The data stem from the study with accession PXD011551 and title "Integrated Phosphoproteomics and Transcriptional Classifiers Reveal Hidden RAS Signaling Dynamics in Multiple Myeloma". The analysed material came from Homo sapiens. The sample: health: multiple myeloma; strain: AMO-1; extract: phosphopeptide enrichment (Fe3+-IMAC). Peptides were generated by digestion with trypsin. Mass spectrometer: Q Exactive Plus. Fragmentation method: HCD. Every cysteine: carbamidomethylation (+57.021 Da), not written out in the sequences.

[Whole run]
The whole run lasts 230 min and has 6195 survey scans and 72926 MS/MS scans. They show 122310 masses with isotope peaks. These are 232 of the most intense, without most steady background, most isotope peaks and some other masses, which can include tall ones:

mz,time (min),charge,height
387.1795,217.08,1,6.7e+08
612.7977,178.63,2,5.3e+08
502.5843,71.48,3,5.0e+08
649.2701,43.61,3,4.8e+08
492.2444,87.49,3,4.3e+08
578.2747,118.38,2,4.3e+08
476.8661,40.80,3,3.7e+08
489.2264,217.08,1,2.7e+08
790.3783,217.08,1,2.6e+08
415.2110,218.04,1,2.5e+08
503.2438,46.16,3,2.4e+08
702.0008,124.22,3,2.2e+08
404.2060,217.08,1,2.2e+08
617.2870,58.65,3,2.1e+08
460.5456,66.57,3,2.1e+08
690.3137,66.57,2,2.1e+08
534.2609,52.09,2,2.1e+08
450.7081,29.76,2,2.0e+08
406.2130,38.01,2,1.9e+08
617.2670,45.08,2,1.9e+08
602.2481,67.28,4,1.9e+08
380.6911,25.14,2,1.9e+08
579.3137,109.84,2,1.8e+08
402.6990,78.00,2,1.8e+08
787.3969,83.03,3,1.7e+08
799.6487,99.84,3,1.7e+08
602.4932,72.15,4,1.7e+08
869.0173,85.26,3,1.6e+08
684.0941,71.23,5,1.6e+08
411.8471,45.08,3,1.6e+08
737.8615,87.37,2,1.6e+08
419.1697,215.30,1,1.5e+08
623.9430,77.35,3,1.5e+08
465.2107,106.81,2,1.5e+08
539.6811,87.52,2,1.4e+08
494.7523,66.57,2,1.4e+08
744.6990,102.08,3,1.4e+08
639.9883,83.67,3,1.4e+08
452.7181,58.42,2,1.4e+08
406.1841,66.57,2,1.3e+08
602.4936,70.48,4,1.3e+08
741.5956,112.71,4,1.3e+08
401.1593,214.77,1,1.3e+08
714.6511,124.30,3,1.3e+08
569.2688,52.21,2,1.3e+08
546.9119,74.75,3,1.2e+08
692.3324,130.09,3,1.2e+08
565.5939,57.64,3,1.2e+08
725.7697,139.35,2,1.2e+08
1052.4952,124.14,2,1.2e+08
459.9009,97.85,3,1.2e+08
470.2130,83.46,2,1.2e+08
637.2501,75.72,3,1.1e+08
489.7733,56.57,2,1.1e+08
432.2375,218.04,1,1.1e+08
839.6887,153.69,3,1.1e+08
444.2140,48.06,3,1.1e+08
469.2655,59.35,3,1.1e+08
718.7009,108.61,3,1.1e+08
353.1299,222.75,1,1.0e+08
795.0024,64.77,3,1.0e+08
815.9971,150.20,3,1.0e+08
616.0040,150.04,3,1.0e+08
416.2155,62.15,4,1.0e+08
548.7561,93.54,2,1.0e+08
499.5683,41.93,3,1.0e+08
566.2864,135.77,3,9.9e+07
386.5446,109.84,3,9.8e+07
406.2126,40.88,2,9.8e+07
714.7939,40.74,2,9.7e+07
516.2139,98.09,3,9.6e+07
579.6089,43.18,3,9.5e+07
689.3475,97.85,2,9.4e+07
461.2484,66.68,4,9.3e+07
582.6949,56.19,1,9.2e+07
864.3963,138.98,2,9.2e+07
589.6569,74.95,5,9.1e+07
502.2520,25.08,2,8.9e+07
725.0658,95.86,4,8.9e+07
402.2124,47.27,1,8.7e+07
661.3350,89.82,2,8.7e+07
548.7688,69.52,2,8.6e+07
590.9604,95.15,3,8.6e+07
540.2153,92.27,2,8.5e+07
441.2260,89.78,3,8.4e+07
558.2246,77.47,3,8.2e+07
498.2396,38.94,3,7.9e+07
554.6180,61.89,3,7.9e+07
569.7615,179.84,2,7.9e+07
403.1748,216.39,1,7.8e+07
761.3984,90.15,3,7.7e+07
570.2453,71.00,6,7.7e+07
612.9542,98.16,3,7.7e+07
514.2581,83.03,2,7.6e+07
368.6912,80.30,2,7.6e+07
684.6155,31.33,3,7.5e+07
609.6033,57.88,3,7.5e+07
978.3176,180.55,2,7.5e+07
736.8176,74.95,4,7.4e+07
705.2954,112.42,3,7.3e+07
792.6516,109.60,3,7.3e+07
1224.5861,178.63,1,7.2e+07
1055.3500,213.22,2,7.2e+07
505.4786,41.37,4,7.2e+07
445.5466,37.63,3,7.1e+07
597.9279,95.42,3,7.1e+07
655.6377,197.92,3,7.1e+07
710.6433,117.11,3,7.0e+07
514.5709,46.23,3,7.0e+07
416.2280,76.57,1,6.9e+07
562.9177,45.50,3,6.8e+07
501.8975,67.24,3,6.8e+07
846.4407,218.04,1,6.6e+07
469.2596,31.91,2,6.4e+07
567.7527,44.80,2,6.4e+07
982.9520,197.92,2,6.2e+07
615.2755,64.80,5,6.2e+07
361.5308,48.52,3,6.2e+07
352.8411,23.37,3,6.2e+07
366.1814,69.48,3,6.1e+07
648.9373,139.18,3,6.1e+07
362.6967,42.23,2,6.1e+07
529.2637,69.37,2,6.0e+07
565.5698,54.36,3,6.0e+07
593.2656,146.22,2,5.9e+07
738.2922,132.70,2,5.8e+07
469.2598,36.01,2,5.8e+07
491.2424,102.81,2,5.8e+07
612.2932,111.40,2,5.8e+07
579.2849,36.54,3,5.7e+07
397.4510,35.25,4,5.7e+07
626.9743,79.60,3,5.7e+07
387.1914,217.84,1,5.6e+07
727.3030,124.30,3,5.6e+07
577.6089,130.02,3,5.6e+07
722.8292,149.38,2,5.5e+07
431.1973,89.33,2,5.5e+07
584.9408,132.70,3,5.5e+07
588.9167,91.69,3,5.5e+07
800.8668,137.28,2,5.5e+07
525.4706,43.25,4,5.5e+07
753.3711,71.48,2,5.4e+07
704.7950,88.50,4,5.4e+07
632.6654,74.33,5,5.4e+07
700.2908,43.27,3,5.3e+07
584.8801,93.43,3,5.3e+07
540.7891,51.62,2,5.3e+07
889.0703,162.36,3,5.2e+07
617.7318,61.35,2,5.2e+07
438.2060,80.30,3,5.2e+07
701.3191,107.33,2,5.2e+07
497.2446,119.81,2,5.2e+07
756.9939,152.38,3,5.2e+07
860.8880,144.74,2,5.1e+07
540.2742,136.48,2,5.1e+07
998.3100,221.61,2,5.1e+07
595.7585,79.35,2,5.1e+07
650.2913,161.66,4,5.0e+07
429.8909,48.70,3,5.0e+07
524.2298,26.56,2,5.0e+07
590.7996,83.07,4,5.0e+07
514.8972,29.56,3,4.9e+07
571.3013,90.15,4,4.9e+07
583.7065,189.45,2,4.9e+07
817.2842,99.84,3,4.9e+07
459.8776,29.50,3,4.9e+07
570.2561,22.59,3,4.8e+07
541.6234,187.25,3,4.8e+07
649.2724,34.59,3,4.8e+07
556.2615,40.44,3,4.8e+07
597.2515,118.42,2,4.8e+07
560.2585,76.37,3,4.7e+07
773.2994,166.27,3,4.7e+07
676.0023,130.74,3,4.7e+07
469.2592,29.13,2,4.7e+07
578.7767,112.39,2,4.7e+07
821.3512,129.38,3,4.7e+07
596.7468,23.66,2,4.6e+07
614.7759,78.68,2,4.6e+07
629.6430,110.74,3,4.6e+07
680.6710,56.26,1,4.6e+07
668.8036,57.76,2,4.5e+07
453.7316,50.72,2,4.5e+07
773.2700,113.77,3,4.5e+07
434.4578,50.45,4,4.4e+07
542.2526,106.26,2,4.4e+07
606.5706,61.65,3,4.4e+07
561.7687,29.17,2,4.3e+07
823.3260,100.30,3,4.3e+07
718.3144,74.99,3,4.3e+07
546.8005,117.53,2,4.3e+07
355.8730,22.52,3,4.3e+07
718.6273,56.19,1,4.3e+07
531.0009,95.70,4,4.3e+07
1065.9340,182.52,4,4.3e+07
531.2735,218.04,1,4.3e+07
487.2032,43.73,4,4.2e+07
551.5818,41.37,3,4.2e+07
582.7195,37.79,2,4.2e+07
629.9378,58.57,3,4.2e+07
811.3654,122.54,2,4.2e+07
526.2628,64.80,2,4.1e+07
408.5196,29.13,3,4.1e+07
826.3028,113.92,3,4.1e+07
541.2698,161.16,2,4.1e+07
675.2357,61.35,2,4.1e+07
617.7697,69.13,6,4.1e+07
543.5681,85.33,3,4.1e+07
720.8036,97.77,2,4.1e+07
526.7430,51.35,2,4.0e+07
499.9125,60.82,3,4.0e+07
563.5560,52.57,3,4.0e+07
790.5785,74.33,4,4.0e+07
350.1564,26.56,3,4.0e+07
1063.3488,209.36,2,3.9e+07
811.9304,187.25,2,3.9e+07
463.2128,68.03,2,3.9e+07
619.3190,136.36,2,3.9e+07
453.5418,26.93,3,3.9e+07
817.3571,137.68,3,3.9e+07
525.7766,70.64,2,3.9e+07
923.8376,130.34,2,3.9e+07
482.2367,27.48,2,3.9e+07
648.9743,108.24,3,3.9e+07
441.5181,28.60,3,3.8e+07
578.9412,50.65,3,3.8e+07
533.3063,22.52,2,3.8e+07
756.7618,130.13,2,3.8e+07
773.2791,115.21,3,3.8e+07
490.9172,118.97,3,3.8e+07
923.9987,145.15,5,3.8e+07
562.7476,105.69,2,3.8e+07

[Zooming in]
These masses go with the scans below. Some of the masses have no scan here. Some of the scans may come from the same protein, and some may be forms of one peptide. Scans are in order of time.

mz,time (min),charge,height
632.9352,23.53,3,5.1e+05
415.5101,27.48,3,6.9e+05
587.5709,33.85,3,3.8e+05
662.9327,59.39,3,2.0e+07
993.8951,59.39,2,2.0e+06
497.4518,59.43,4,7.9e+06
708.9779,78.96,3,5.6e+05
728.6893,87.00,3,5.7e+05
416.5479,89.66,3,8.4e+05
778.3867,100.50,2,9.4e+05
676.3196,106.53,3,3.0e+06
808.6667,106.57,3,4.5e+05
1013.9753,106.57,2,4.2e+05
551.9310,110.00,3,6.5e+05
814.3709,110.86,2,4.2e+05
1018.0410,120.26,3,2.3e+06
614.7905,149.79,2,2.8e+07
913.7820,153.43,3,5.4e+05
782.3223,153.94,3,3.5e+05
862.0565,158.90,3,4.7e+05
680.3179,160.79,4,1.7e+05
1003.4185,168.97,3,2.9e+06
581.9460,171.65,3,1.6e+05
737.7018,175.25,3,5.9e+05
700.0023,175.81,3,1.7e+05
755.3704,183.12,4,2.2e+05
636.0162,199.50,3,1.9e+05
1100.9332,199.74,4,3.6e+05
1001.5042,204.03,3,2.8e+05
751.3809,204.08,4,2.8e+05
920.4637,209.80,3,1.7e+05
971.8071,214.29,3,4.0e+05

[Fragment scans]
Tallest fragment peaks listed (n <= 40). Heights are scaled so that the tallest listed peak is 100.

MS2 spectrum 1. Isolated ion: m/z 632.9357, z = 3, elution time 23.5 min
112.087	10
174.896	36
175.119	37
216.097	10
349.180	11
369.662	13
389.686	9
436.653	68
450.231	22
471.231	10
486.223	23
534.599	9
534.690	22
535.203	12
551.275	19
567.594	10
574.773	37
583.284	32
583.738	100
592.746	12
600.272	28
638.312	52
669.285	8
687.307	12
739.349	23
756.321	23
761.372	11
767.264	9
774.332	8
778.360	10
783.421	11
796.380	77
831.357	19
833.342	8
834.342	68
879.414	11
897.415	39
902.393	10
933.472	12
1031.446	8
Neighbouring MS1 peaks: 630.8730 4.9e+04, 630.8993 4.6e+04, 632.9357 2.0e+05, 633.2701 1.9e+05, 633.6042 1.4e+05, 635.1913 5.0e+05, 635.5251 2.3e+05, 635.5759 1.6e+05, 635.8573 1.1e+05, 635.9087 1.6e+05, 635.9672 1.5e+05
Explained peaks: {"175.12": "y1", "349.18": "y3", "450.23": "y4", "551.28": "y5", "638.31": "y6", "739.35": "y7", "796.38": "y8", "897.42": "y9", "600.27": "y12 2+", "436.65": "b8 2+", "778.36": "y8-H2O", "389.69": "y8-H2O 2+", "879.41": "y9-H2O", "471.23": "b5-H3PO4", "687.31": "b7-H3PO4", "767.26": "b7-H2O", "774.33": "b8-H3PO4", "902.39": "b9-H3PO4", "216.10": "internal SQ", "112.09": "imm. R-NH3"}
Best candidate: SRTGS[+79.9663]ESSQTGTSTTSSR
Reliability: 30%
Close rivals: SRTGSES[+79.9663]SQTGTSTTSSR (confidence 30%); S[+79.9663]RTGSESSQTGTSTTSSR (confidence 20%); SRT[+79.9663]GSESSQTGTSTTSSR (confidence 15%)
The doubt is over which residue is modified.

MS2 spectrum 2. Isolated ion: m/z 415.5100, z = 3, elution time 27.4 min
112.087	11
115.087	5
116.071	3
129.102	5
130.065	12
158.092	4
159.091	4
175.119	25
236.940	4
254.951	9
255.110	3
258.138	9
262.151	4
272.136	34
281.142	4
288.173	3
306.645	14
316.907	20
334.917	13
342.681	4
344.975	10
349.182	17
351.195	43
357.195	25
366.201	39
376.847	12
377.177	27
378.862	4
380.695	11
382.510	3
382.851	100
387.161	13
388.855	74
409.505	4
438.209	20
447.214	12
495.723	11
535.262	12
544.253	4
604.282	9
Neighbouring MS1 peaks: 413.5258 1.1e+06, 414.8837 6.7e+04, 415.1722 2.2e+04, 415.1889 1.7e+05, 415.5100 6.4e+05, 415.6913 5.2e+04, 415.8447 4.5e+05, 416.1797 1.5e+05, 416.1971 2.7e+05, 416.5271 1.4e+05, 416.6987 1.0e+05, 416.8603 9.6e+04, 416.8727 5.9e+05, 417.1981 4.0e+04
Explained peaks: {"175.12": "y1", "262.15": "y2", "349.18": "y3", "535.26": "y4", "272.14": "b2", "387.16": "b3", "158.09": "y1-NH3", "604.28": "y5-H3PO4", "380.70": "y6-H3PO4 2+", "438.21": "y7-H3PO4 2+", "495.72": "y8-H3PO4 2+", "255.11": "b2-NH3", "306.65": "b5-H3PO4 2+", "382.85": "precursor-H3PO4 3+", "409.51": "precursor-H2O 3+", "112.09": "imm. R-NH3", "159.09": "imm. W"}
Best candidate: RDDRS[+79.9663]WSSR
Reliability: 99%

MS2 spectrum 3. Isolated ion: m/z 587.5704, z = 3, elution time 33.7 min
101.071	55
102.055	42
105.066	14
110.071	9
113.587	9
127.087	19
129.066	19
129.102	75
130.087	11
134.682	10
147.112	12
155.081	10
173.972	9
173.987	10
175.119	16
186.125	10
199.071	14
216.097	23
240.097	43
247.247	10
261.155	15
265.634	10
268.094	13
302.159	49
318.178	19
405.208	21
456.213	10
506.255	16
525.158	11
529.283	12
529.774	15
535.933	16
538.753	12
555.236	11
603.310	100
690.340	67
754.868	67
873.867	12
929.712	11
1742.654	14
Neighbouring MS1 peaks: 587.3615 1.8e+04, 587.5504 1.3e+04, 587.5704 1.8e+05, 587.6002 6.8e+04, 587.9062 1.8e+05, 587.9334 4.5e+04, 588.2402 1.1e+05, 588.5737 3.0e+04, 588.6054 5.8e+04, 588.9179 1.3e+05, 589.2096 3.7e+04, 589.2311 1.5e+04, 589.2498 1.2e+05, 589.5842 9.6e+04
Explained peaks: {"147.11": "y1", "261.16": "y3", "318.18": "y4", "405.21": "y5", "506.26": "y6", "603.31": "y7", "302.16": "y7 2+", "690.34": "y8", "216.10": "b2", "129.10": "y1-H2O", "130.09": "y1-NH3", "186.13": "y2-H2O", "199.07": "b2-NH3", "101.07": "imm. Q", "102.06": "imm. E"}
Best candidate: SQS[+79.9663]SDTEQQSPTSGGGK
Reliability: 40%
Close rivals: SQSS[+79.9663]DTEQQSPTSGGGK (confidence 35%); SQSSDT[+79.9663]EQQSPTSGGGK (confidence 25%)
The doubt is over which residue is modified.

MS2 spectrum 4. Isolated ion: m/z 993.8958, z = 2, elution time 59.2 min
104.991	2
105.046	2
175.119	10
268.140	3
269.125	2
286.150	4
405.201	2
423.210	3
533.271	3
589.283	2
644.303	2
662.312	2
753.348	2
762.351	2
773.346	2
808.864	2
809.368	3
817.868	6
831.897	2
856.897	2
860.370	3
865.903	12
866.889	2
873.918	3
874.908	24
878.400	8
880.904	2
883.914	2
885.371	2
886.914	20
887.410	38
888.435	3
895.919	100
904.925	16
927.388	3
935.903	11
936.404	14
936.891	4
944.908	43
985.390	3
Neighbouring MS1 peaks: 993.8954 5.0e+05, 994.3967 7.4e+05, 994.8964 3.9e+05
Explained peaks: {"175.12": "y1", "533.27": "y4", "662.31": "y5", "286.15": "b2", "423.21": "b3", "644.30": "y5-H2O", "773.35": "y6-H2O", "860.37": "y7-H3PO4", "268.14": "b2-H2O", "269.13": "b2-NH3", "405.20": "b3-H2O", "589.28": "b5-H3PO4", "944.91": "precursor-H3PO4 2+", "985.39": "precursor-NH3 2+"}
Best candidate: ERHPS[+79.9663]WRS[+79.9663]EETQER
Reliability: 98%

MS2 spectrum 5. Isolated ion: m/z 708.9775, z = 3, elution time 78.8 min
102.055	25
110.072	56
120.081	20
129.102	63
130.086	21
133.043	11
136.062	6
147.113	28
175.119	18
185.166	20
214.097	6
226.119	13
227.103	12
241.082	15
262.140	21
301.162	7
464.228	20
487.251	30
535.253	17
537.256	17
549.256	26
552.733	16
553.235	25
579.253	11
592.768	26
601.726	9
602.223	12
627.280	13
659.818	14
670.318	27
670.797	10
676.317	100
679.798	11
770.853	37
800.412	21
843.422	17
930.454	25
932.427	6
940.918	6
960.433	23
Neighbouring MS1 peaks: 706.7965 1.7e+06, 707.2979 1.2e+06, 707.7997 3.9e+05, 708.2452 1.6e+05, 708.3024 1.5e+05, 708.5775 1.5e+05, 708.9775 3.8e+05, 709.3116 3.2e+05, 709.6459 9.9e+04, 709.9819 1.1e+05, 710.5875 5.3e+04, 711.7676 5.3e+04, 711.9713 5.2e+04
Explained peaks: {"147.11": "y1", "262.14": "y2", "487.25": "y4", "800.41": "b7", "960.43": "b8", "549.26": "b9 2+", "592.77": "b10 2+", "679.80": "b12 2+", "129.10": "y1-H2O", "130.09": "y1-NH3", "843.42": "y8-H3PO4", "930.45": "y9-H3PO4", "627.28": "b11-H2O 2+", "670.80": "b12-H2O 2+", "770.85": "b14-H3PO4 2+", "940.92": "b17-H3PO4 2+", "676.32": "precursor-H3PO4 3+", "226.12": "internal PQ", "110.07": "imm. H", "120.08": "imm. F", "133.04": "imm. C(cam)"}
Best candidate: SPRPQSFCHSSSIS[+79.9663]PQDK
Reliability: 75%
Close rivals: SPRPQSFCHSS[+79.9663]SISPQDK (confidence 10%)
The doubt is over which residue is modified.

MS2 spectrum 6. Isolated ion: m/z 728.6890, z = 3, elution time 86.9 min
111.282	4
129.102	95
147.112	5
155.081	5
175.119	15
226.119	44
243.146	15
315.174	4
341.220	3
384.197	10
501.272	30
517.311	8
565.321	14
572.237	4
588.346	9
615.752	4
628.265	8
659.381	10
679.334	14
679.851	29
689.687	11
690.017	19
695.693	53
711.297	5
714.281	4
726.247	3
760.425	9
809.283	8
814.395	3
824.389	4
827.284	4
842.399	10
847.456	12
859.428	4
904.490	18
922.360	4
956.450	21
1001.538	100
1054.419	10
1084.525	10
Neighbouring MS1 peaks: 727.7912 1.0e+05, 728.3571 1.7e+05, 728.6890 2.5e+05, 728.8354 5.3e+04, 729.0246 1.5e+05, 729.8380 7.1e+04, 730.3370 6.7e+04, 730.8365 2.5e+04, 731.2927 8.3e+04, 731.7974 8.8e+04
Explained peaks: {"175.12": "y1", "517.31": "y5", "588.35": "y6", "659.38": "y7", "760.43": "y8", "847.46": "y9", "904.49": "y10", "1001.54": "y11", "501.27": "y11 2+", "565.32": "y12 2+", "315.17": "b3", "726.25": "b6", "827.28": "b7", "1054.42": "b9", "384.20": "b4-H3PO4", "628.27": "b6-H3PO4", "809.28": "b7-H2O", "842.40": "b8-H3PO4", "922.36": "b8-H2O", "956.45": "b9-H3PO4", "1084.53": "b10-H3PO4", "695.69": "precursor-H3PO4 3+", "155.08": "internal PG", "243.15": "internal NK"}
Best candidate: RASS[+79.9663]EDTLNKPGSTAASGVVR picked at isotope +1
Reliability: 85%
Close rivals: RAS[+79.9663]SEDTLNKPGSTAASGVVR picked at isotope +1 (confidence 10%)
The doubt is over which residue is modified.

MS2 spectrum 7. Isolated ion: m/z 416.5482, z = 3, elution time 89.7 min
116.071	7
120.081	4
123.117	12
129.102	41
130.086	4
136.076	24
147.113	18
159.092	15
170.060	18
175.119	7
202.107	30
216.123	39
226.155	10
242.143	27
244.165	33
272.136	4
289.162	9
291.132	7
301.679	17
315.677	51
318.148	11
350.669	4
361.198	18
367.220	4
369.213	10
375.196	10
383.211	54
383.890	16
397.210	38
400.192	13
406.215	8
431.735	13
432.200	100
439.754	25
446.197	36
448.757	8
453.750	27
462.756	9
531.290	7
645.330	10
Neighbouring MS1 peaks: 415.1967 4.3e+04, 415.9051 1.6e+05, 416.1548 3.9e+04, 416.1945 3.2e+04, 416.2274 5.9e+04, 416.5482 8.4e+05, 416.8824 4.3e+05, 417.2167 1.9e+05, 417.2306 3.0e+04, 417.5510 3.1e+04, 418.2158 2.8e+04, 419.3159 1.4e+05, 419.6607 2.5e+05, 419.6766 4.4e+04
Explained peaks: {"147.11": "y1", "244.17": "y2", "291.13": "b4 2+", "446.20": "b6 2+", "129.10": "y1-H2O", "130.09": "y1-NH3", "226.16": "y2-H2O", "242.14": "b4-H3PO4 2+", "315.68": "b5-H3PO4 2+", "397.21": "b6-H3PO4 2+", "453.75": "b7-H3PO4 2+", "383.89": "precursor-H3PO4 3+", "120.08": "imm. F", "136.08": "imm. Y"}
Best candidate: RRTS[+79.9663]FYLPK
Reliability: 70%
Close rivals: RRT[+79.9663]SFYLPK (confidence 25%)
The doubt is over which residue is modified.

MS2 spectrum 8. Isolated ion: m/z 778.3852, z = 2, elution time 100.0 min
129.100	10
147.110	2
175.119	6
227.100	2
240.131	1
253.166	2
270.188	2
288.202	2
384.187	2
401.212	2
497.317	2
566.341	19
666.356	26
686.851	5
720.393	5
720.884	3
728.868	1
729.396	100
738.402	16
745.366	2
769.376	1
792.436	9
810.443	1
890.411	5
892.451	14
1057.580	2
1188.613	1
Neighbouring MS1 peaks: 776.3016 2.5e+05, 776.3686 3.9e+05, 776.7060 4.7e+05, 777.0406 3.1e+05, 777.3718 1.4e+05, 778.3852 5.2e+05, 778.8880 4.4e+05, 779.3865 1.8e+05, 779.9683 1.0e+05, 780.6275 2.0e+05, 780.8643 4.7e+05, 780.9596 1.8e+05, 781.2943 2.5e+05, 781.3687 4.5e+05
Explained peaks: {"175.12": "y1", "401.21": "y3", "666.36": "y6", "892.45": "y8", "270.19": "b2", "497.32": "b4", "890.41": "b7", "384.19": "y3-NH3", "253.17": "b2-NH3", "566.34": "b5-H3PO4", "792.44": "b7-H3PO4", "1057.58": "b10-H3PO4", "729.40": "precursor-H3PO4 2+", "769.38": "precursor-H2O 2+", "227.10": "internal PE"}
Best candidate: LRVQS[+79.9663]PEPPAPER
Reliability: 99%

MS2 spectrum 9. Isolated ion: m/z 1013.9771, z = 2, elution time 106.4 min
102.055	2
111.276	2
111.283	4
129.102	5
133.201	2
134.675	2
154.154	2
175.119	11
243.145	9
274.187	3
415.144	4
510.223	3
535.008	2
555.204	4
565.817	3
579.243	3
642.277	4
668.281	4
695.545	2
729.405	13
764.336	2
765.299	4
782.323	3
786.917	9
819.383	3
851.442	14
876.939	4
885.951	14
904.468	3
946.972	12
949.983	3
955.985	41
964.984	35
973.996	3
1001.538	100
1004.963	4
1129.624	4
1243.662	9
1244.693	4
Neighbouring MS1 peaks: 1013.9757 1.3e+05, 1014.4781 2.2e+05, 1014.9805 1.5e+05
Explained peaks: {"175.12": "y1", "274.19": "y2", "904.47": "y10", "1001.54": "y11", "1129.62": "y12", "1243.66": "y13", "729.41": "y15 2+", "786.92": "y16 2+", "851.44": "y17 2+", "885.95": "y18-H3PO4 2+", "964.98": "precursor-H3PO4 2+", "1004.96": "precursor-H2O 2+", "243.15": "internal NK", "102.06": "imm. E"}
Best candidate: ASS[+79.9663]EDTLNKPGSTAASGVVR
Reliability: 90%
Close rivals: AS[+79.9663]SEDTLNKPGSTAASGVVR (confidence 5%)
The doubt is over which residue is modified.

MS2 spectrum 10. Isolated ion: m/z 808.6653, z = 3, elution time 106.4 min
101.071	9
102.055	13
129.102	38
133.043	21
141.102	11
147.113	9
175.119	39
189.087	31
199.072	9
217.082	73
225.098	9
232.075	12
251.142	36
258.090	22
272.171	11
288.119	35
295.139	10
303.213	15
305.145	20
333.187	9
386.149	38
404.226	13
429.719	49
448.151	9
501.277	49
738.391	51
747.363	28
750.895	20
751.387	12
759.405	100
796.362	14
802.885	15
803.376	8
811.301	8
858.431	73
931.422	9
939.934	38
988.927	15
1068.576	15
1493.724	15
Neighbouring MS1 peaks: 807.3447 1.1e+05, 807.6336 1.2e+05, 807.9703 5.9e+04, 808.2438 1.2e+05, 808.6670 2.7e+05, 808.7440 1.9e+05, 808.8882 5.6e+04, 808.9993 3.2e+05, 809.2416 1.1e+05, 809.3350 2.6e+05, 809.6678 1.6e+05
Explained peaks: {"175.12": "y1", "303.21": "y2", "858.43": "y7", "429.72": "y7 2+", "1068.58": "y9", "796.36": "y14 2+", "988.93": "y17 2+", "217.08": "b2", "288.12": "b3", "448.15": "b4", "1493.72": "y14-H3PO4", "747.36": "y14-H3PO4 2+", "939.93": "y17-H3PO4 2+", "199.07": "b2-H2O", "189.09": "a2", "232.08": "internal AC", "258.09": "internal CP", "386.15": "internal PCQ", "101.07": "imm. Q", "102.06": "imm. E", "133.04": "imm. C(cam)"}
Best candidate: SEACPCQPDSGS[+79.9663]PLPAEEEKR
Reliability: 75%
Close rivals: SEACPCQPDS[+79.9663]GSPLPAEEEKR (confidence 15%)
The doubt is over which residue is modified.

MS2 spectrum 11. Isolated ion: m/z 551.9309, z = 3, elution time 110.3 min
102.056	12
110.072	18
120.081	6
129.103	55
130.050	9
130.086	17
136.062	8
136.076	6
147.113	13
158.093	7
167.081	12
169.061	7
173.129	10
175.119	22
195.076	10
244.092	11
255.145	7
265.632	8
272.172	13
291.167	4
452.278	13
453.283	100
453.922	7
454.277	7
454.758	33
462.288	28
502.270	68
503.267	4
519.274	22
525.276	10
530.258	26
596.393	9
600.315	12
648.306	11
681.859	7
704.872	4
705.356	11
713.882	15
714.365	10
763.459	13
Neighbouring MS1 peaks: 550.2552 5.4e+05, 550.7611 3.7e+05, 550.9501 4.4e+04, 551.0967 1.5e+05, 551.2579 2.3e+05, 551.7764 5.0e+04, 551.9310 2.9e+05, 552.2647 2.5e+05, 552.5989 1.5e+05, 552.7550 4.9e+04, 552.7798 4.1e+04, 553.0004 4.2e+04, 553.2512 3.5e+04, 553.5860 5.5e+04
Explained peaks: {"147.11": "y1", "291.17": "y3", "648.31": "y6", "130.05": "b1", "244.09": "b3", "129.10": "y1-H2O", "130.09": "y1-NH3", "600.32": "y11-H3PO4 2+", "713.88": "y14-H3PO4 2+", "169.06": "b2-H2O", "454.76": "b9-H3PO4 2+", "705.36": "b14-H3PO4 2+", "102.06": "a1", "519.27": "precursor-H3PO4 3+"}
Best candidate: [+42.0106]-SGGLGLRRS[+79.9663]PEMSGK
Reliability: 90%

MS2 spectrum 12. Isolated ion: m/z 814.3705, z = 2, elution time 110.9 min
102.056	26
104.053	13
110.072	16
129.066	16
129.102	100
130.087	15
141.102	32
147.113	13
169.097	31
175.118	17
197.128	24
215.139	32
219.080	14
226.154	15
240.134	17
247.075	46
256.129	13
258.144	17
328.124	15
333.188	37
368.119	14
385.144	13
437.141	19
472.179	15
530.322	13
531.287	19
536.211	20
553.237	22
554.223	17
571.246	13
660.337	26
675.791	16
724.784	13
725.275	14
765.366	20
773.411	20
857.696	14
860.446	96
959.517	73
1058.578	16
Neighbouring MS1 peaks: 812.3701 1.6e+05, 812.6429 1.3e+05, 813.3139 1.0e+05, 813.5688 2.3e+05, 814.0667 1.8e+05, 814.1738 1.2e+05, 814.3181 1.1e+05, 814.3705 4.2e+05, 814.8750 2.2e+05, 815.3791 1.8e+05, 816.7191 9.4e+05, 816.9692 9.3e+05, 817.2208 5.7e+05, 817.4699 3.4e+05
Explained peaks: {"147.11": "y1", "531.29": "y4", "660.34": "y5", "773.41": "y6", "860.45": "y7", "959.52": "y8", "1058.58": "y9", "129.10": "y1-H2O", "130.09": "y1-NH3", "258.14": "y2-NH3", "328.12": "b4-H3PO4", "385.14": "b5-H3PO4", "472.18": "b6-H3PO4", "571.25": "b7-H3PO4", "102.06": "imm. E"}
Best candidate: SGS[+79.9663]NGSVVSLEQQQK
Reliability: 60%
Close rivals: S[+79.9663]GSNGSVVSLEQQQK (confidence 30%); SGSNGS[+79.9663]VVSLEQQQK (confidence 10%)
The doubt is over which residue is modified.

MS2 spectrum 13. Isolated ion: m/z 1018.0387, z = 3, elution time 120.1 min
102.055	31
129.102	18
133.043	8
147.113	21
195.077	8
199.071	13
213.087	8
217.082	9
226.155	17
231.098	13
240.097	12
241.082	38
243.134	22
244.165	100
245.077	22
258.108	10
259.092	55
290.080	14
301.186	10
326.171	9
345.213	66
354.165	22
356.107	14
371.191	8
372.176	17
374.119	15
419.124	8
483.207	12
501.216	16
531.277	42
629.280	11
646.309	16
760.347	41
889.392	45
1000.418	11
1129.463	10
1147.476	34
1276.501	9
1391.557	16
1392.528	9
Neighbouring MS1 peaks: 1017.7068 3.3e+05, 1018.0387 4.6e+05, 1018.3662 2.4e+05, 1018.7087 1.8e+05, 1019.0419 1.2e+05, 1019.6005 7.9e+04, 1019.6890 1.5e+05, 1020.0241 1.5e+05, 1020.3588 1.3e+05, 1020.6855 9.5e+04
Explained peaks: {"1392.53": "y11", "259.09": "b2", "241.08": "b2-H2O", "102.06": "a1", "231.10": "a2"}
Best candidate: EEEEEEEGSPQEEEEEEEEENRAEE
Reliability: 55%

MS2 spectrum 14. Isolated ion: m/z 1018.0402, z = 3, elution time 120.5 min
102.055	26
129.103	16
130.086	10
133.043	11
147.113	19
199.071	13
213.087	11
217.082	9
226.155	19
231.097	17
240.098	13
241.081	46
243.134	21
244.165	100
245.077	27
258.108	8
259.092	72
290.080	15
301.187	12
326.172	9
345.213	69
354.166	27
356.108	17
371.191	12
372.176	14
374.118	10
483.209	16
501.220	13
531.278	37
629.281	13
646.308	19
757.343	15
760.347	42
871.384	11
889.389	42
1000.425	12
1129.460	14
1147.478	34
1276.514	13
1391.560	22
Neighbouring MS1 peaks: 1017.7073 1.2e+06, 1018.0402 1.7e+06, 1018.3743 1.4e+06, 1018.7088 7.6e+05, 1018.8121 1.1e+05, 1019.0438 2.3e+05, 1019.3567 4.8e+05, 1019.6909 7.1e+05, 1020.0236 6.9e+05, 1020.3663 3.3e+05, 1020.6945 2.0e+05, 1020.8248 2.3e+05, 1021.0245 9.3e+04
Explained peaks: {"259.09": "b2", "241.08": "b2-H2O", "102.06": "a1", "231.10": "a2"}
Best candidate: EEEEEEEGSPQEEEEEEEEENRAEE
Reliability: 30%

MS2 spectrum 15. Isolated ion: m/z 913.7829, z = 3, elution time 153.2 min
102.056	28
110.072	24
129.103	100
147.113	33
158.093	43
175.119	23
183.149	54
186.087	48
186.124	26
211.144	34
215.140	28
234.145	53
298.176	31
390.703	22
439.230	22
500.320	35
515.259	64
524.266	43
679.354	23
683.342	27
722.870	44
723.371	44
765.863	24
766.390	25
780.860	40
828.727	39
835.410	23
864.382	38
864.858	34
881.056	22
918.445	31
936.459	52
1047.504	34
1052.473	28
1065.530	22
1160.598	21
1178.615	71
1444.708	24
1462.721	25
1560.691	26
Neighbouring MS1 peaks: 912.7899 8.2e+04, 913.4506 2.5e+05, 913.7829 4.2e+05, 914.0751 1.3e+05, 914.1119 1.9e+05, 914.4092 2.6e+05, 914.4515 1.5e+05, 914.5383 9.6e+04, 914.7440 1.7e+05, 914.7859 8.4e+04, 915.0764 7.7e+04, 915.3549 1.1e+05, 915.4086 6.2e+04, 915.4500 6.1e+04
Explained peaks: {"147.11": "y1", "234.15": "y2", "766.39": "y8", "780.86": "y15 2+", "186.09": "b2", "683.34": "b8", "390.70": "b9 2+", "439.23": "b10 2+", "1065.53": "b12", "1178.62": "b13", "129.10": "y1-H2O", "835.41": "y9-H3PO4", "936.46": "y10-H3PO4", "524.27": "b12-H2O 2+", "1160.60": "b13-H2O", "158.09": "a2", "183.15": "internal LP-CO", "186.12": "internal GK", "211.14": "internal LP", "215.14": "internal TL", "298.18": "internal PLS"}
Best candidate: NAGKGPTGPPSTLPLSTQTS[+79.9663]SGSSTLSK picked at isotope +1
Reliability: 80%

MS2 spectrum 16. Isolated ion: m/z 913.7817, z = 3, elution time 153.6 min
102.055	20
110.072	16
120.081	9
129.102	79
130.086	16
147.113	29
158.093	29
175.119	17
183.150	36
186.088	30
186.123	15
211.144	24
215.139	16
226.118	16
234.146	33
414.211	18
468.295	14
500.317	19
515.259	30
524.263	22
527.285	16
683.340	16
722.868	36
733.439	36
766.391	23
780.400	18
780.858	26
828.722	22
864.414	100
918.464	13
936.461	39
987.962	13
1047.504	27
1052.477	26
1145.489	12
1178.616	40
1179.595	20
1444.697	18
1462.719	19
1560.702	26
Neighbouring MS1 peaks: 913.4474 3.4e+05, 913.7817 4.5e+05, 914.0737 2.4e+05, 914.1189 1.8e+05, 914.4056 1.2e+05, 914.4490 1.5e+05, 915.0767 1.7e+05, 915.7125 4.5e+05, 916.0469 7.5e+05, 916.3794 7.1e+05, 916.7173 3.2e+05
Explained peaks: {"147.11": "y1", "234.15": "y2", "766.39": "y8", "1560.70": "y15", "780.86": "y15 2+", "186.09": "b2", "683.34": "b8", "780.40": "b9", "1178.62": "b13", "129.10": "y1-H2O", "130.09": "y1-NH3", "936.46": "y10-H3PO4", "1145.49": "y11-NH3", "1462.72": "y15-H3PO4", "1047.50": "b12-H2O", "524.26": "b12-H2O 2+", "158.09": "a2", "527.29": "internal PLSTQ"}
Best candidate: NAGKGPTGPPSTLPLSTQTS[+79.9663]SGSSTLSK picked at isotope +1
Reliability: 65%
Close rivals: NAGKGPTGPPSTLPLSTQT[+79.9663]SSGSSTLSK picked at isotope +1 (confidence 5%); NAGKGPTGPPSTLPLSTQTSSGSS[+79.9663]TLSK picked at isotope +1 (confidence 5%); NAGKGPTGPPSTLPLSTQTSS[+79.9663]GSSTLSK picked at isotope +1 (confidence 5%)
The doubt is over which residue is modified.

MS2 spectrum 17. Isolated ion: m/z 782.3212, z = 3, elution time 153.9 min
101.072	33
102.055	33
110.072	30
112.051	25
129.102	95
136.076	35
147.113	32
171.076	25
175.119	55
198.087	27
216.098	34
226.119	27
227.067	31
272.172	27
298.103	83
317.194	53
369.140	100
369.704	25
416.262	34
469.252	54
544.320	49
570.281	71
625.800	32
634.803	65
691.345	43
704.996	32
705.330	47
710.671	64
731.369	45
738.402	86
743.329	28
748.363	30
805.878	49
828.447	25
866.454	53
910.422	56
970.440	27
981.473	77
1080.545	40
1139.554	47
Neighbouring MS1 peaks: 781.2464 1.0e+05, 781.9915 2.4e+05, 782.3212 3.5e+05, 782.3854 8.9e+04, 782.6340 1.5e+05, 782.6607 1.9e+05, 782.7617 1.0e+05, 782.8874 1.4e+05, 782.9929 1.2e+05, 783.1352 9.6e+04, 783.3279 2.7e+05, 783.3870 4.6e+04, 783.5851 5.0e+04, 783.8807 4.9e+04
Explained peaks: {"175.12": "y1", "317.19": "y3", "416.26": "y4", "544.32": "y5", "738.40": "y7", "369.70": "y7 2+", "866.45": "y8", "469.25": "y9 2+", "1139.55": "y11", "570.28": "y11 2+", "634.80": "y12 2+", "691.35": "y13 2+", "748.36": "y14 2+", "805.88": "y15 2+", "216.10": "b2", "625.80": "y12-H2O 2+", "198.09": "b2-H2O", "101.07": "a1", "102.06": "imm. E", "110.07": "imm. H"}
Best candidate: QSLS[+79.9663]S[+79.9663]ADNLESDAQGHQVAAR picked at isotope +1
Reliability: 65%
Close rivals: QS[+79.9663]LS[+79.9663]SADNLESDAQGHQVAAR picked at isotope +1 (confidence 10%); QS[+79.9663]LSS[+79.9663]ADNLESDAQGHQVAAR picked at isotope +1 (confidence 5%); QSLS[+79.9663]S[+79.9663]ADN[+0.9840]LESDAQGHQVAAR (confidence 5%)

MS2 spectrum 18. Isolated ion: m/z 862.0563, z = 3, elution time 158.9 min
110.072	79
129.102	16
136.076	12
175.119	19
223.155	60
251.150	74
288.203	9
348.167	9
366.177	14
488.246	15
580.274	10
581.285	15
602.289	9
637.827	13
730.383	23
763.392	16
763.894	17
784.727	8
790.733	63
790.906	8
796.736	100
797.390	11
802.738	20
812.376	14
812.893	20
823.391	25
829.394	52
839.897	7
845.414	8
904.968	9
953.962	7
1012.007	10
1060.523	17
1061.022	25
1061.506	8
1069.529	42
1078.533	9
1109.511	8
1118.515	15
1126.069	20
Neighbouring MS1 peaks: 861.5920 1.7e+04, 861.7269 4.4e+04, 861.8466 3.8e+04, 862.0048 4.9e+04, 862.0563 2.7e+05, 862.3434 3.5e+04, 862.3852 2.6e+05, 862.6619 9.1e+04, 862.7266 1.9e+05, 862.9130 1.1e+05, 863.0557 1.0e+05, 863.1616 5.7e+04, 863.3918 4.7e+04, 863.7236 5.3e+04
Explained peaks: {"175.12": "y1", "488.25": "y4", "602.29": "y5", "730.38": "y6", "845.41": "y7", "251.15": "b2", "366.18": "b3", "580.27": "b5", "839.90": "y14-H3PO4 2+", "953.96": "y16-H3PO4 2+", "1118.52": "y19-H3PO4 2+", "348.17": "b3-H2O", "581.29": "b10-H3PO4 2+", "637.83": "b11-H3PO4 2+", "223.16": "a2", "829.39": "precursor-H3PO4 3+", "110.07": "imm. H"}
Best candidate: HLDVDLDRQS[+79.9663]LSS[+79.9663]IDKNPSER
Reliability: 50%
Close rivals: HLDVDLDRQS[+79.9663]LS[+79.9663]SIDKNPSER (confidence 50%)
The doubt is over which residue is modified.

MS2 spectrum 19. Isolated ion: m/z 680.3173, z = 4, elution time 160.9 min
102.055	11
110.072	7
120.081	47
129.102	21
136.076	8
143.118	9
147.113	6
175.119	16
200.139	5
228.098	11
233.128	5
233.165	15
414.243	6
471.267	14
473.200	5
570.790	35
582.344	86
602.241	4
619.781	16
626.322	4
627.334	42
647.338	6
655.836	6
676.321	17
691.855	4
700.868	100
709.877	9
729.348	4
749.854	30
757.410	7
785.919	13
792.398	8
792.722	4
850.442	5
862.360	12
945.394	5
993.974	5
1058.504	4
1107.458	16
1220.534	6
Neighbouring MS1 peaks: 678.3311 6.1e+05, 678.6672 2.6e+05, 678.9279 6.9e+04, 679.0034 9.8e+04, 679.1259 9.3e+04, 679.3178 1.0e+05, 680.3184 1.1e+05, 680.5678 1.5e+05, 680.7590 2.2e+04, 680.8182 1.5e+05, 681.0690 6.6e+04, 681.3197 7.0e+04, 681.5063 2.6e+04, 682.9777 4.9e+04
Explained peaks: {"175.12": "y1", "414.24": "y4", "471.27": "y5", "729.35": "y7", "619.78": "y11 2+", "676.32": "y12 2+", "749.85": "y13 2+", "1107.46": "b11", "1220.53": "b12", "570.79": "y11-H3PO4 2+", "627.33": "y12-H3PO4 2+", "700.87": "y13-H3PO4 2+", "757.41": "y14-H3PO4 2+", "785.92": "y15-H3PO4 2+", "850.44": "y16-H3PO4 2+", "993.97": "y19-H3PO4 2+", "228.10": "b3-H2O", "102.06": "imm. E", "120.08": "imm. F", "136.08": "imm. Y"}
Best candidate: GSTPYKGDDEGIFISRVS[+79.9663]EEGPAAR
Reliability: 60%
Close rivals: GSTPYKGDDEGIFIS[+79.9663]RVSEEGPAAR (confidence 30%)
The doubt is over which residue is modified.

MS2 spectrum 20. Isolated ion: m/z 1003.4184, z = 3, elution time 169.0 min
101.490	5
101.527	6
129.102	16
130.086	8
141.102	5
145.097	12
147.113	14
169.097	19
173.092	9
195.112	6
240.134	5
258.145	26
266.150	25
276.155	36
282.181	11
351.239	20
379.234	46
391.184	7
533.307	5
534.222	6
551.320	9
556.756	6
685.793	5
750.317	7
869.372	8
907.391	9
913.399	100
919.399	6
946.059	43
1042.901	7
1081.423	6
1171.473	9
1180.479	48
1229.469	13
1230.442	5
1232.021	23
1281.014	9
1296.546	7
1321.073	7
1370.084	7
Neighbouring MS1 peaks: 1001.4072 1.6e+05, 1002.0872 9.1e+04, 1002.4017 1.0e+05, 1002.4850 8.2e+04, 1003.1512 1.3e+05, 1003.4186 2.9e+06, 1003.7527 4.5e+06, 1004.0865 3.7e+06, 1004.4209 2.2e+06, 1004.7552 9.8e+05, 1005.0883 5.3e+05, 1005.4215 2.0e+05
Explained peaks: {"147.11": "y1", "276.16": "y2", "391.18": "y3", "869.37": "y7", "556.76": "y9 2+", "685.79": "y11 2+", "750.32": "y12 2+", "1229.47": "y20 2+", "946.06": "y24 3+", "173.09": "b2", "551.32": "b6", "129.10": "y1-H2O", "130.09": "y1-NH3", "258.15": "y2-H2O", "1081.42": "y18-H3PO4 2+", "1180.48": "y20-H3PO4 2+", "1321.07": "y23-H3PO4 2+", "533.31": "b6-H2O", "145.10": "a2", "266.15": "internal APP", "282.18": "internal PAL", "379.23": "internal PPAL", "534.22": "internal PTGYD"}
Best candidate: TAPPALPTGYDS[+79.9663]EEEEESRPMSYDEK
Reliability: 75%
Close rivals: TAPPALPT[+79.9663]GYDSEEEEESRPMSYDEK (confidence 10%); TAPPALPTGYDSEEEEES[+79.9663]RPMSYDEK (confidence 5%)
The doubt is over which residue is modified.

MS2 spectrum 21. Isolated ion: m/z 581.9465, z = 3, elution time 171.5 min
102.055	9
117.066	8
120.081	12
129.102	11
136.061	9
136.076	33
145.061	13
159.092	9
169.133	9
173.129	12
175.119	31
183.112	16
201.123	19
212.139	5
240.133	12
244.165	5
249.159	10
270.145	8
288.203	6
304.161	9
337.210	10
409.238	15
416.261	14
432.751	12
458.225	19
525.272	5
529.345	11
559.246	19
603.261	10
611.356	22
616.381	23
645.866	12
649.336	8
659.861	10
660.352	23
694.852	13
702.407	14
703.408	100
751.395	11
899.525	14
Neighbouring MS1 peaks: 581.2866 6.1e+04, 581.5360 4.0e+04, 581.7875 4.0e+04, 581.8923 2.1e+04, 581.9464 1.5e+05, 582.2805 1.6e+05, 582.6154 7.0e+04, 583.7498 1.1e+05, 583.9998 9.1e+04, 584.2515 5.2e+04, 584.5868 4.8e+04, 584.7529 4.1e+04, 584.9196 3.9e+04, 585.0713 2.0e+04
Explained peaks: {"175.12": "y1", "288.20": "y2", "416.26": "y3", "529.35": "y4", "616.38": "y5", "703.41": "y6", "899.53": "y8", "660.35": "y11 2+", "145.06": "b2", "611.36": "y11-H3PO4 2+", "694.85": "y12-H3PO4 2+", "751.40": "y13-H3PO4 2+", "240.13": "b3-H2O", "117.07": "a2", "173.13": "internal SL-CO", "183.11": "internal SL-H2O", "201.12": "internal SL"}
Best candidate: GSLS[+79.9663]PRS[+79.9663]PVSSLQIR
Reliability: 99%

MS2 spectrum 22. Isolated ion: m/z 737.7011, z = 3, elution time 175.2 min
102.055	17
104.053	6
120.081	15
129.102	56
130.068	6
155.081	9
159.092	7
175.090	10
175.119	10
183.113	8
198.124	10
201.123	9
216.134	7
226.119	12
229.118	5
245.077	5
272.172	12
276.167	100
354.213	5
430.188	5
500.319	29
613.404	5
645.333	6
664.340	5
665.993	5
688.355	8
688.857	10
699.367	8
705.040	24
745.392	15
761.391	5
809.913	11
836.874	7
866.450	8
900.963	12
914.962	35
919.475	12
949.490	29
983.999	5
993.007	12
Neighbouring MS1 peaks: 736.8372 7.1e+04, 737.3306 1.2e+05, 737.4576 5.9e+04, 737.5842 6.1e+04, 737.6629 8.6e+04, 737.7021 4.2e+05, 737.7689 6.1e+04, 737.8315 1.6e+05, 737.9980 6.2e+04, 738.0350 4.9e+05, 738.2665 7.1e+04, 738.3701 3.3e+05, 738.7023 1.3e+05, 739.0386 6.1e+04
Explained peaks: {"175.12": "y1", "276.17": "y2", "645.33": "y12 2+", "745.39": "y14 2+", "809.91": "y15 2+", "866.45": "y16 2+", "665.99": "y18 3+", "216.13": "b2", "900.96": "y17-H3PO4 2+", "993.01": "y19-H3PO4 2+", "198.12": "b2-H2O", "919.48": "b18-H3PO4 2+", "705.04": "precursor-H3PO4 3+", "183.11": "internal SL-H2O", "201.12": "internal SL", "102.06": "imm. E", "120.08": "imm. F"}
Best candidate: KSPS[+79.9663]LESLSRPPSLGFGDTR
Reliability: 90%
Close rivals: KS[+79.9663]PSLESLSRPPSLGFGDTR (confidence 5%)
The doubt is over which residue is modified.

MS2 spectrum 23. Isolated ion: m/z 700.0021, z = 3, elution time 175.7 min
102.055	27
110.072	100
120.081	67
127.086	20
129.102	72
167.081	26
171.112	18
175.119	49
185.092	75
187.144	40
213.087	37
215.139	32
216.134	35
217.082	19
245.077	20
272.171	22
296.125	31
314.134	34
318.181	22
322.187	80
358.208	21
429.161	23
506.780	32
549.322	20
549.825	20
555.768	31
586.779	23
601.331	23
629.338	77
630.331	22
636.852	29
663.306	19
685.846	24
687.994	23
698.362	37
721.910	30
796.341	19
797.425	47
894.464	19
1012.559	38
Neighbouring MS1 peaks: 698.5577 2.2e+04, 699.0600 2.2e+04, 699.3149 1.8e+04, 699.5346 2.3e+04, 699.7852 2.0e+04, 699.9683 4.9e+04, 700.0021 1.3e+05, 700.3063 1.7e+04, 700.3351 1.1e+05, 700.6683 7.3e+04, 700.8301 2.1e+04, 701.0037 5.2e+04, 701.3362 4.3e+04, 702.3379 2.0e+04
Explained peaks: {"175.12": "y1", "629.34": "y7", "796.34": "y8", "555.77": "y11 2+", "685.85": "y13 2+", "213.09": "b2", "314.13": "b3", "429.16": "b4", "698.36": "y8-H3PO4", "797.43": "y9-H3PO4", "1012.56": "y11-H3PO4", "506.78": "y11-H3PO4 2+", "636.85": "y13-H3PO4 2+", "721.91": "y15-H3PO4 2+", "894.46": "y18-H3PO4 2+", "296.13": "b3-H2O", "185.09": "a2", "171.11": "internal GI", "216.13": "internal SK", "217.08": "internal TD", "245.08": "internal DE", "318.18": "internal GIF", "102.06": "imm. E", "120.08": "imm. F"}
Best candidate: DPTDEGIFISKVS[+79.9663]PTGAAGR
Reliability: 99%

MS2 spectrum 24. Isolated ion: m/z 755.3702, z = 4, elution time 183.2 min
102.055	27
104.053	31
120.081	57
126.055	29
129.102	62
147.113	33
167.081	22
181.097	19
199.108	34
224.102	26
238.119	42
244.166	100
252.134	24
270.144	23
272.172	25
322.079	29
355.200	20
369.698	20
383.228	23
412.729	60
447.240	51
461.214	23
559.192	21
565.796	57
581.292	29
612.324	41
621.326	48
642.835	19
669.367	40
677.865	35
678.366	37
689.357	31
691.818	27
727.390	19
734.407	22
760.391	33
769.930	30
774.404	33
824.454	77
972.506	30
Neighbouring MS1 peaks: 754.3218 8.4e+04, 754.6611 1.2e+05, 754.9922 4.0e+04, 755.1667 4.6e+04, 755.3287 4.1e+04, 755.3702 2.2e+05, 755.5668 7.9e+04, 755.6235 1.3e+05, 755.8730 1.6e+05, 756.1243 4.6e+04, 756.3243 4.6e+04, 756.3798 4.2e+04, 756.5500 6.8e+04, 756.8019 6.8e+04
Explained peaks: {"147.11": "y1", "244.17": "y2", "727.39": "y7", "824.45": "y8", "412.73": "y8 2+", "774.40": "b7", "972.51": "b9", "621.33": "b12 2+", "677.87": "b13 2+", "734.41": "b14 2+", "769.93": "b15 2+", "129.10": "y1-H2O", "355.20": "y3-H2O", "612.32": "y6-H2O", "447.24": "y9-H3PO4 2+", "691.82": "y14-H3PO4 2+", "669.37": "b13-NH3 2+", "181.10": "internal TP-H2O", "199.11": "internal TP", "252.13": "internal PPG", "270.14": "internal PTA", "322.08": "internal PGS[+79.9663]", "383.23": "internal PTAI", "581.29": "internal PPGSLE", "102.06": "imm. E", "678.37": "b13 2+ M+1"}
Best candidate: RKADTTTPTPTAILAPGS[+79.9663]PAS[+79.9663]PPGSLEPK
Reliability: 90%

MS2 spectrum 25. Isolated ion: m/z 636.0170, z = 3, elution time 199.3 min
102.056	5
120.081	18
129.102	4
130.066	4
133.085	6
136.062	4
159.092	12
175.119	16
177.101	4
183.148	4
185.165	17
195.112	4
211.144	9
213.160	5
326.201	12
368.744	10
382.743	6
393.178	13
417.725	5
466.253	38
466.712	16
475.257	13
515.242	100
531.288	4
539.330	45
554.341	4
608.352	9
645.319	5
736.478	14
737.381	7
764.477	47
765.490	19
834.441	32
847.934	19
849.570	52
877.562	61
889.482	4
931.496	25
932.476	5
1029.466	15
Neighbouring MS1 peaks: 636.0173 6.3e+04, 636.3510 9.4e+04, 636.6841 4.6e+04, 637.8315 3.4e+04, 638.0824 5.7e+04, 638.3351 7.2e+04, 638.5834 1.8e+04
Explained peaks: {"175.12": "y1", "539.33": "y5", "466.71": "y8 2+", "515.24": "y9 2+", "554.34": "b6", "326.20": "b7 2+", "764.48": "b8", "382.74": "b8 2+", "877.56": "b9", "608.35": "y6-H3PO4", "834.44": "y8-H3PO4", "417.73": "y8-H3PO4 2+", "931.50": "y9-H3PO4", "466.25": "y9-H3PO4 2+", "736.48": "a8", "849.57": "a9", "183.15": "internal LP-CO", "195.11": "internal PP", "211.14": "internal LP", "102.06": "imm. E"}
Best candidate: GGGLRLPLLPPES[+79.9663]PGPLR
Reliability: 99%

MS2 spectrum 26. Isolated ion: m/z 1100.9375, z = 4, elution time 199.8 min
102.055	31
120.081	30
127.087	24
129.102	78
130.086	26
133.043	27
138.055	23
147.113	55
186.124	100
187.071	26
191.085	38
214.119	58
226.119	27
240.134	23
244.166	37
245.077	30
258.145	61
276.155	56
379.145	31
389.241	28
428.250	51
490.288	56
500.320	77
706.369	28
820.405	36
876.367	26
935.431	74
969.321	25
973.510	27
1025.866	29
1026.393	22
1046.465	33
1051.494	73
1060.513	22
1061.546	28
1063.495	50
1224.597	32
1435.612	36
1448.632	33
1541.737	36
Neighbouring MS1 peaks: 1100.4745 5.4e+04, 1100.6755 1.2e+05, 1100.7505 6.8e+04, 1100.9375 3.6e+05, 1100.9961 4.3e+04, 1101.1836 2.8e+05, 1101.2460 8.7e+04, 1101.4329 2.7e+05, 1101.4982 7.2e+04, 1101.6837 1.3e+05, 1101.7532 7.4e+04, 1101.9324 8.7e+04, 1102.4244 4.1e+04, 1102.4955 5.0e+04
Explained peaks: {"147.11": "y1", "276.16": "y2", "389.24": "y3", "490.29": "y4", "706.37": "y6", "820.41": "y7", "935.43": "y8", "1063.50": "y9", "1435.61": "y12", "214.12": "b2", "129.10": "y1-H2O", "130.09": "y1-NH3", "258.15": "y2-H2O", "1046.47": "y9-NH3", "1025.87": "b17-H3PO4 2+", "186.12": "a2", "187.07": "internal GE", "245.08": "internal ED", "102.06": "imm. E", "120.08": "imm. F"}
Best candidate: NVS[+79.9663]Y[+79.9663]KEDDDFETDSDDLIEMTGEGVDEQQDNSETIEK picked at isotope +1
Reliability: 25%
Close rivals: NVS[+79.9663]YKEDDDFETDS[+79.9663]DDLIEMTGEGVDEQQDNSETIEK picked at isotope +1 (confidence 25%); NVS[+79.9663]YKEDDDFET[+79.9663]DSDDLIEMTGEGVDEQQDNSETIEK picked at isotope +1 (confidence 15%); NVSYKEDDDFET[+79.9663]DS[+79.9663]DDLIEMTGEGVDEQQDNSETIEK picked at isotope +1 (confidence 10%)
The doubt is over which residue is modified.

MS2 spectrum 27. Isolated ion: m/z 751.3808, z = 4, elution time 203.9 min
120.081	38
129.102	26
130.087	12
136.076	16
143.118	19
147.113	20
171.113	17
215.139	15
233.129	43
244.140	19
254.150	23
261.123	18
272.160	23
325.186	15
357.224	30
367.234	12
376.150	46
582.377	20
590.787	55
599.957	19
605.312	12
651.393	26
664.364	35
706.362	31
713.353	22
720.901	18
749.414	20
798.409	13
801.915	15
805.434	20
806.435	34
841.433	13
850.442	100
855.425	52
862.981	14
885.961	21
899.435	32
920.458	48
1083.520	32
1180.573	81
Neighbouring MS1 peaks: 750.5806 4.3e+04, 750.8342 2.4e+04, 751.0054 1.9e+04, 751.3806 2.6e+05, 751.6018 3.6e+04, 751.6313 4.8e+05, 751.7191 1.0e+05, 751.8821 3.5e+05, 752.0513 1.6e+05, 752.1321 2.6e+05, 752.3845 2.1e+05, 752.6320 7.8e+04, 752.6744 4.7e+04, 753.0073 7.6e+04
Explained peaks: {"147.11": "y1", "605.31": "y5", "706.36": "y6", "805.43": "y7", "920.46": "y8", "1083.52": "y9", "1180.57": "y10", "590.79": "y10 2+", "244.14": "b2", "357.22": "b3", "582.38": "b5", "713.35": "b12 2+", "798.41": "b14 2+", "855.43": "b15 2+", "129.10": "y1-H2O", "130.09": "y1-NH3", "651.39": "b6-H3PO4", "664.36": "b12-H3PO4 2+", "720.90": "b13-H3PO4 2+", "749.41": "b14-H3PO4 2+", "806.44": "b15-H3PO4 2+", "862.98": "b16-H3PO4 2+", "143.12": "internal LG-CO", "171.11": "internal LG", "233.13": "internal PY-CO", "261.12": "internal PY", "325.19": "internal NLP", "376.15": "internal PYD", "120.08": "imm. F", "136.08": "imm. Y"}
Best candidate: SRLPKS[+79.9663]PPYTAFLGNLPYDVTEESIK
Reliability: 90%
Close rivals: SRLPKSPPYT[+79.9663]AFLGNLPYDVTEESIK (confidence 5%)
The doubt is over which residue is modified.

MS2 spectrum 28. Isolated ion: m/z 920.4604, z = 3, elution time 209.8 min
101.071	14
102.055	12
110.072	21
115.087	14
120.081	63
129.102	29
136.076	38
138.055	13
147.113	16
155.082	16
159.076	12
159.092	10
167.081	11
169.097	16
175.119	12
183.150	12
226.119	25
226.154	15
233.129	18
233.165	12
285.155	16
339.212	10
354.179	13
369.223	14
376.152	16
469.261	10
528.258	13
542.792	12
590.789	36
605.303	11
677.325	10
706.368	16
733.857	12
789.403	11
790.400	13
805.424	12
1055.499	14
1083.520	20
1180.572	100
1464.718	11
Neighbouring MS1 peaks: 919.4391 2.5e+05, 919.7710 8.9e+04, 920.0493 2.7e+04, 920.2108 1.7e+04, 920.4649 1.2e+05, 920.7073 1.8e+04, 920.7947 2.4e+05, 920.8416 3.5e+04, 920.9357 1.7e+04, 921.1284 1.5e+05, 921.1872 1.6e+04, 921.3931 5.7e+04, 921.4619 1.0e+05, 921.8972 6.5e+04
Compared with scan 27, the neutral mass is about 243.13 Da lighter. The peaks in common include scan 27's y1, y6, y7, y9, y10 and y10 2+. Shifted by that mass, divided by the ion's charge: scan 27's b15 2+ to 733.86 (b13 2+ here).
Explained peaks: {"147.11": "y1", "706.37": "y6", "805.42": "y7", "1083.52": "y9", "1180.57": "y10", "590.79": "y10 2+", "1464.72": "y13", "789.40": "y14 2+", "733.86": "b13 2+", "790.40": "b14 2+", "129.10": "y1-H2O", "469.26": "b9-H3PO4 2+", "542.79": "b10-H3PO4 2+", "183.15": "a2", "226.15": "internal PK", "285.16": "internal LGN", "376.15": "internal PYD", "677.33": "internal PPYTAF", "102.06": "imm. E", "120.08": "imm. F", "136.08": "imm. Y"}
Best candidate: LPKS[+79.9663]PPYTAFLGNLPYDVTEESIK
Reliability: 80%
Close rivals: LPKSPPYT[+79.9663]AFLGNLPYDVTEESIK (confidence 10%)
The doubt is over which residue is modified.

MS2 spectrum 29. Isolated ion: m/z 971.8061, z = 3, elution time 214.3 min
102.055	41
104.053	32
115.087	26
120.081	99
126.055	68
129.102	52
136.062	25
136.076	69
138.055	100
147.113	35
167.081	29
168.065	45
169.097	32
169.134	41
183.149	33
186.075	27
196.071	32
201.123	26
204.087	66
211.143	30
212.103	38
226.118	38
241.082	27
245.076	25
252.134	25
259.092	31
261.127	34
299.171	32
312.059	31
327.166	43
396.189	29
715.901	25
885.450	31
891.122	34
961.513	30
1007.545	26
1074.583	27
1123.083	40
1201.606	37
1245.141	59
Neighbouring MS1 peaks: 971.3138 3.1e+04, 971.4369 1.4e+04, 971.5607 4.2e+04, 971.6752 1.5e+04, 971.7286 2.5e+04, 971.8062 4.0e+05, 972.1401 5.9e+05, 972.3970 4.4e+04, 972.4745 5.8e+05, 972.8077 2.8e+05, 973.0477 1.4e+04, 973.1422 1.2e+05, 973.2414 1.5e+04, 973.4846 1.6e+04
Explained peaks: {"147.11": "y1", "961.51": "y9", "1074.58": "y10", "715.90": "y13 2+", "1007.55": "y19 2+", "1201.61": "y23 2+", "1245.14": "y24 2+", "312.06": "b3", "129.10": "y1-H2O", "201.12": "y4-NH3 2+", "327.17": "b4-H3PO4", "102.06": "imm. E"}
Best candidate: GS[+79.9663]SLSGTDDGAQEVVKDILEDVVTSAIK
Reliability: 45%
Close rivals: GSS[+79.9663]LSGTDDGAQEVVKDILEDVVTSAIK (confidence 45%)
The doubt is over which residue is modified.

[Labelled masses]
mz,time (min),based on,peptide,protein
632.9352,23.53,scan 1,SRTGS[+79.9663]ESSQTGTSTTSSR (site uncertain),EIF4B
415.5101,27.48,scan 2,RDDRS[+79.9663]WSSR,EIF4B
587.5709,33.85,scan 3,SQS[+79.9663]SDTEQQSPTSGGGK (site uncertain),EIF4B
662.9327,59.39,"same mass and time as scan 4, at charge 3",ERHPS[+79.9663]WRS[+79.9663]EETQER,EIF4B
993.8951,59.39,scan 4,ERHPS[+79.9663]WRS[+79.9663]EETQER,EIF4B
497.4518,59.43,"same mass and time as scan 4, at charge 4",ERHPS[+79.9663]WRS[+79.9663]EETQER,EIF4B
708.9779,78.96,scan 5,SPRPQSFCHSSSIS[+79.9663]PQDK (site uncertain),ASAP1
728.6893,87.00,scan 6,RASS[+79.9663]EDTLNKPGSTAASGVVR picked at isotope +1 (site uncertain),SPECC1
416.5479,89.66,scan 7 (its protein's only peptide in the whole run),RRTS[+79.9663]FYLPK (site uncertain),RASSF1 (rests on one peptide)
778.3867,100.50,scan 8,LRVQS[+79.9663]PEPPAPER,SCRIB
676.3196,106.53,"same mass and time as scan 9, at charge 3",ASS[+79.9663]EDTLNKPGSTAASGVVR (site uncertain),SPECC1
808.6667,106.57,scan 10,SEACPCQPDSGS[+79.9663]PLPAEEEKR (site uncertain),SCRIB
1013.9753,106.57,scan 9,ASS[+79.9663]EDTLNKPGSTAASGVVR (site uncertain),SPECC1
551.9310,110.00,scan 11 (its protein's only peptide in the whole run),[+42.0106]-SGGLGLRRS[+79.9663]PEMSGK,RAPGEF1 (rests on one peptide)
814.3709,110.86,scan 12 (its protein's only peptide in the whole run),SGS[+79.9663]NGSVVSLEQQQK (site uncertain),KIF7 (rests on one peptide)
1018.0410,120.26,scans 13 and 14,EEEEEEEGSPQEEEEEEEEENRAEE (uncertain),"SCRIB, if the peptide is right"
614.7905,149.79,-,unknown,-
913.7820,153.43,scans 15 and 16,NAGKGPTGPPSTLPLSTQTS[+79.9663]SGSSTLSK picked at isotope +1 (uncertain),"ASAP1, if the peptide is right"
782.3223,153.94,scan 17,QSLS[+79.9663]S[+79.9663]ADNLESDAQGHQVAAR picked at isotope +1 (modification uncertain),ARFGEF2
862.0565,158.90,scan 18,HLDVDLDRQS[+79.9663]LSS[+79.9663]IDKNPSER (site uncertain),ARFGEF2
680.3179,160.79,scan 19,GSTPYKGDDEGIFISRVS[+79.9663]EEGPAAR (site uncertain),SCRIB
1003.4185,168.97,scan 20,TAPPALPTGYDS[+79.9663]EEEEESRPMSYDEK (site uncertain),BRD2
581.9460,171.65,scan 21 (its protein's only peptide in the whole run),GSLS[+79.9663]PRS[+79.9663]PVSSLQIR,MLLT10 (rests on one peptide)
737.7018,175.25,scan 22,KSPS[+79.9663]LESLSRPPSLGFGDTR (site uncertain),SPECC1
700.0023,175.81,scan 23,DPTDEGIFISKVS[+79.9663]PTGAAGR,SCRIB
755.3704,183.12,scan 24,RKADTTTPTPTAILAPGS[+79.9663]PAS[+79.9663]PPGSLEPK,BRD2
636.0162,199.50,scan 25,GGGLRLPLLPPES[+79.9663]PGPLR,SCRIB
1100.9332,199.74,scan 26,NVS[+79.9663]Y[+79.9663]KEDDDFETDSDDLIEMTGEGVDEQQDNSETIEK picked at isotope +1 (only a guess),"CHD2, if the peptide is right"
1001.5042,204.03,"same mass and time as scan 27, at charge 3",SRLPKS[+79.9663]PPYTAFLGNLPYDVTEESIK (site uncertain),EIF4B
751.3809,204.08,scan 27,SRLPKS[+79.9663]PPYTAFLGNLPYDVTEESIK (site uncertain),EIF4B
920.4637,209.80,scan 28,LPKS[+79.9663]PPYTAFLGNLPYDVTEESIK (site uncertain),EIF4B
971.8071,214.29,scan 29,GS[+79.9663]SLSGTDDGAQEVVKDILEDVVTSAIK (site uncertain),ARFGEF2

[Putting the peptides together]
- Scans 1, 2, 3, 4, 27 and 28: 6 peptides of Eukaryotic translation initiation factor 4B (EIF4B, P23588). These scans cover residues 88-113, 305-313, 402-415, 418-435 and 495-511 of its 611 residues.
- Scans 6, 9 and 22: 3 peptides of Cytospin-B (SPECC1, Q5M775). These scans cover residues 52-72 and 911-930 of its 1068 residues.
- Scans 8, 10, 19, 23 and 25: 5 peptides of Protein scribble homolog (SCRIB, Q14160). These scans cover residues 493-513, 747-771, 841-858, 1128-1147 and 1471-1483 of its 1655 residues. Scans 13 and 14 may belong here too.
- Scans 17, 18 and 29: 3 peptides of Brefeldin A-inhibited guanine nucleotide-exchange protein 2 (ARFGEF2, Q9Y6D5). These scans cover residues 275-302, 345-365 and 1502-1522 of its 1785 residues.
- Scans 20 and 24: 2 peptides of Bromodomain-containing protein 2 (BRD2, P25440). These scans cover residues 281-309 and 622-647 of its 801 residues.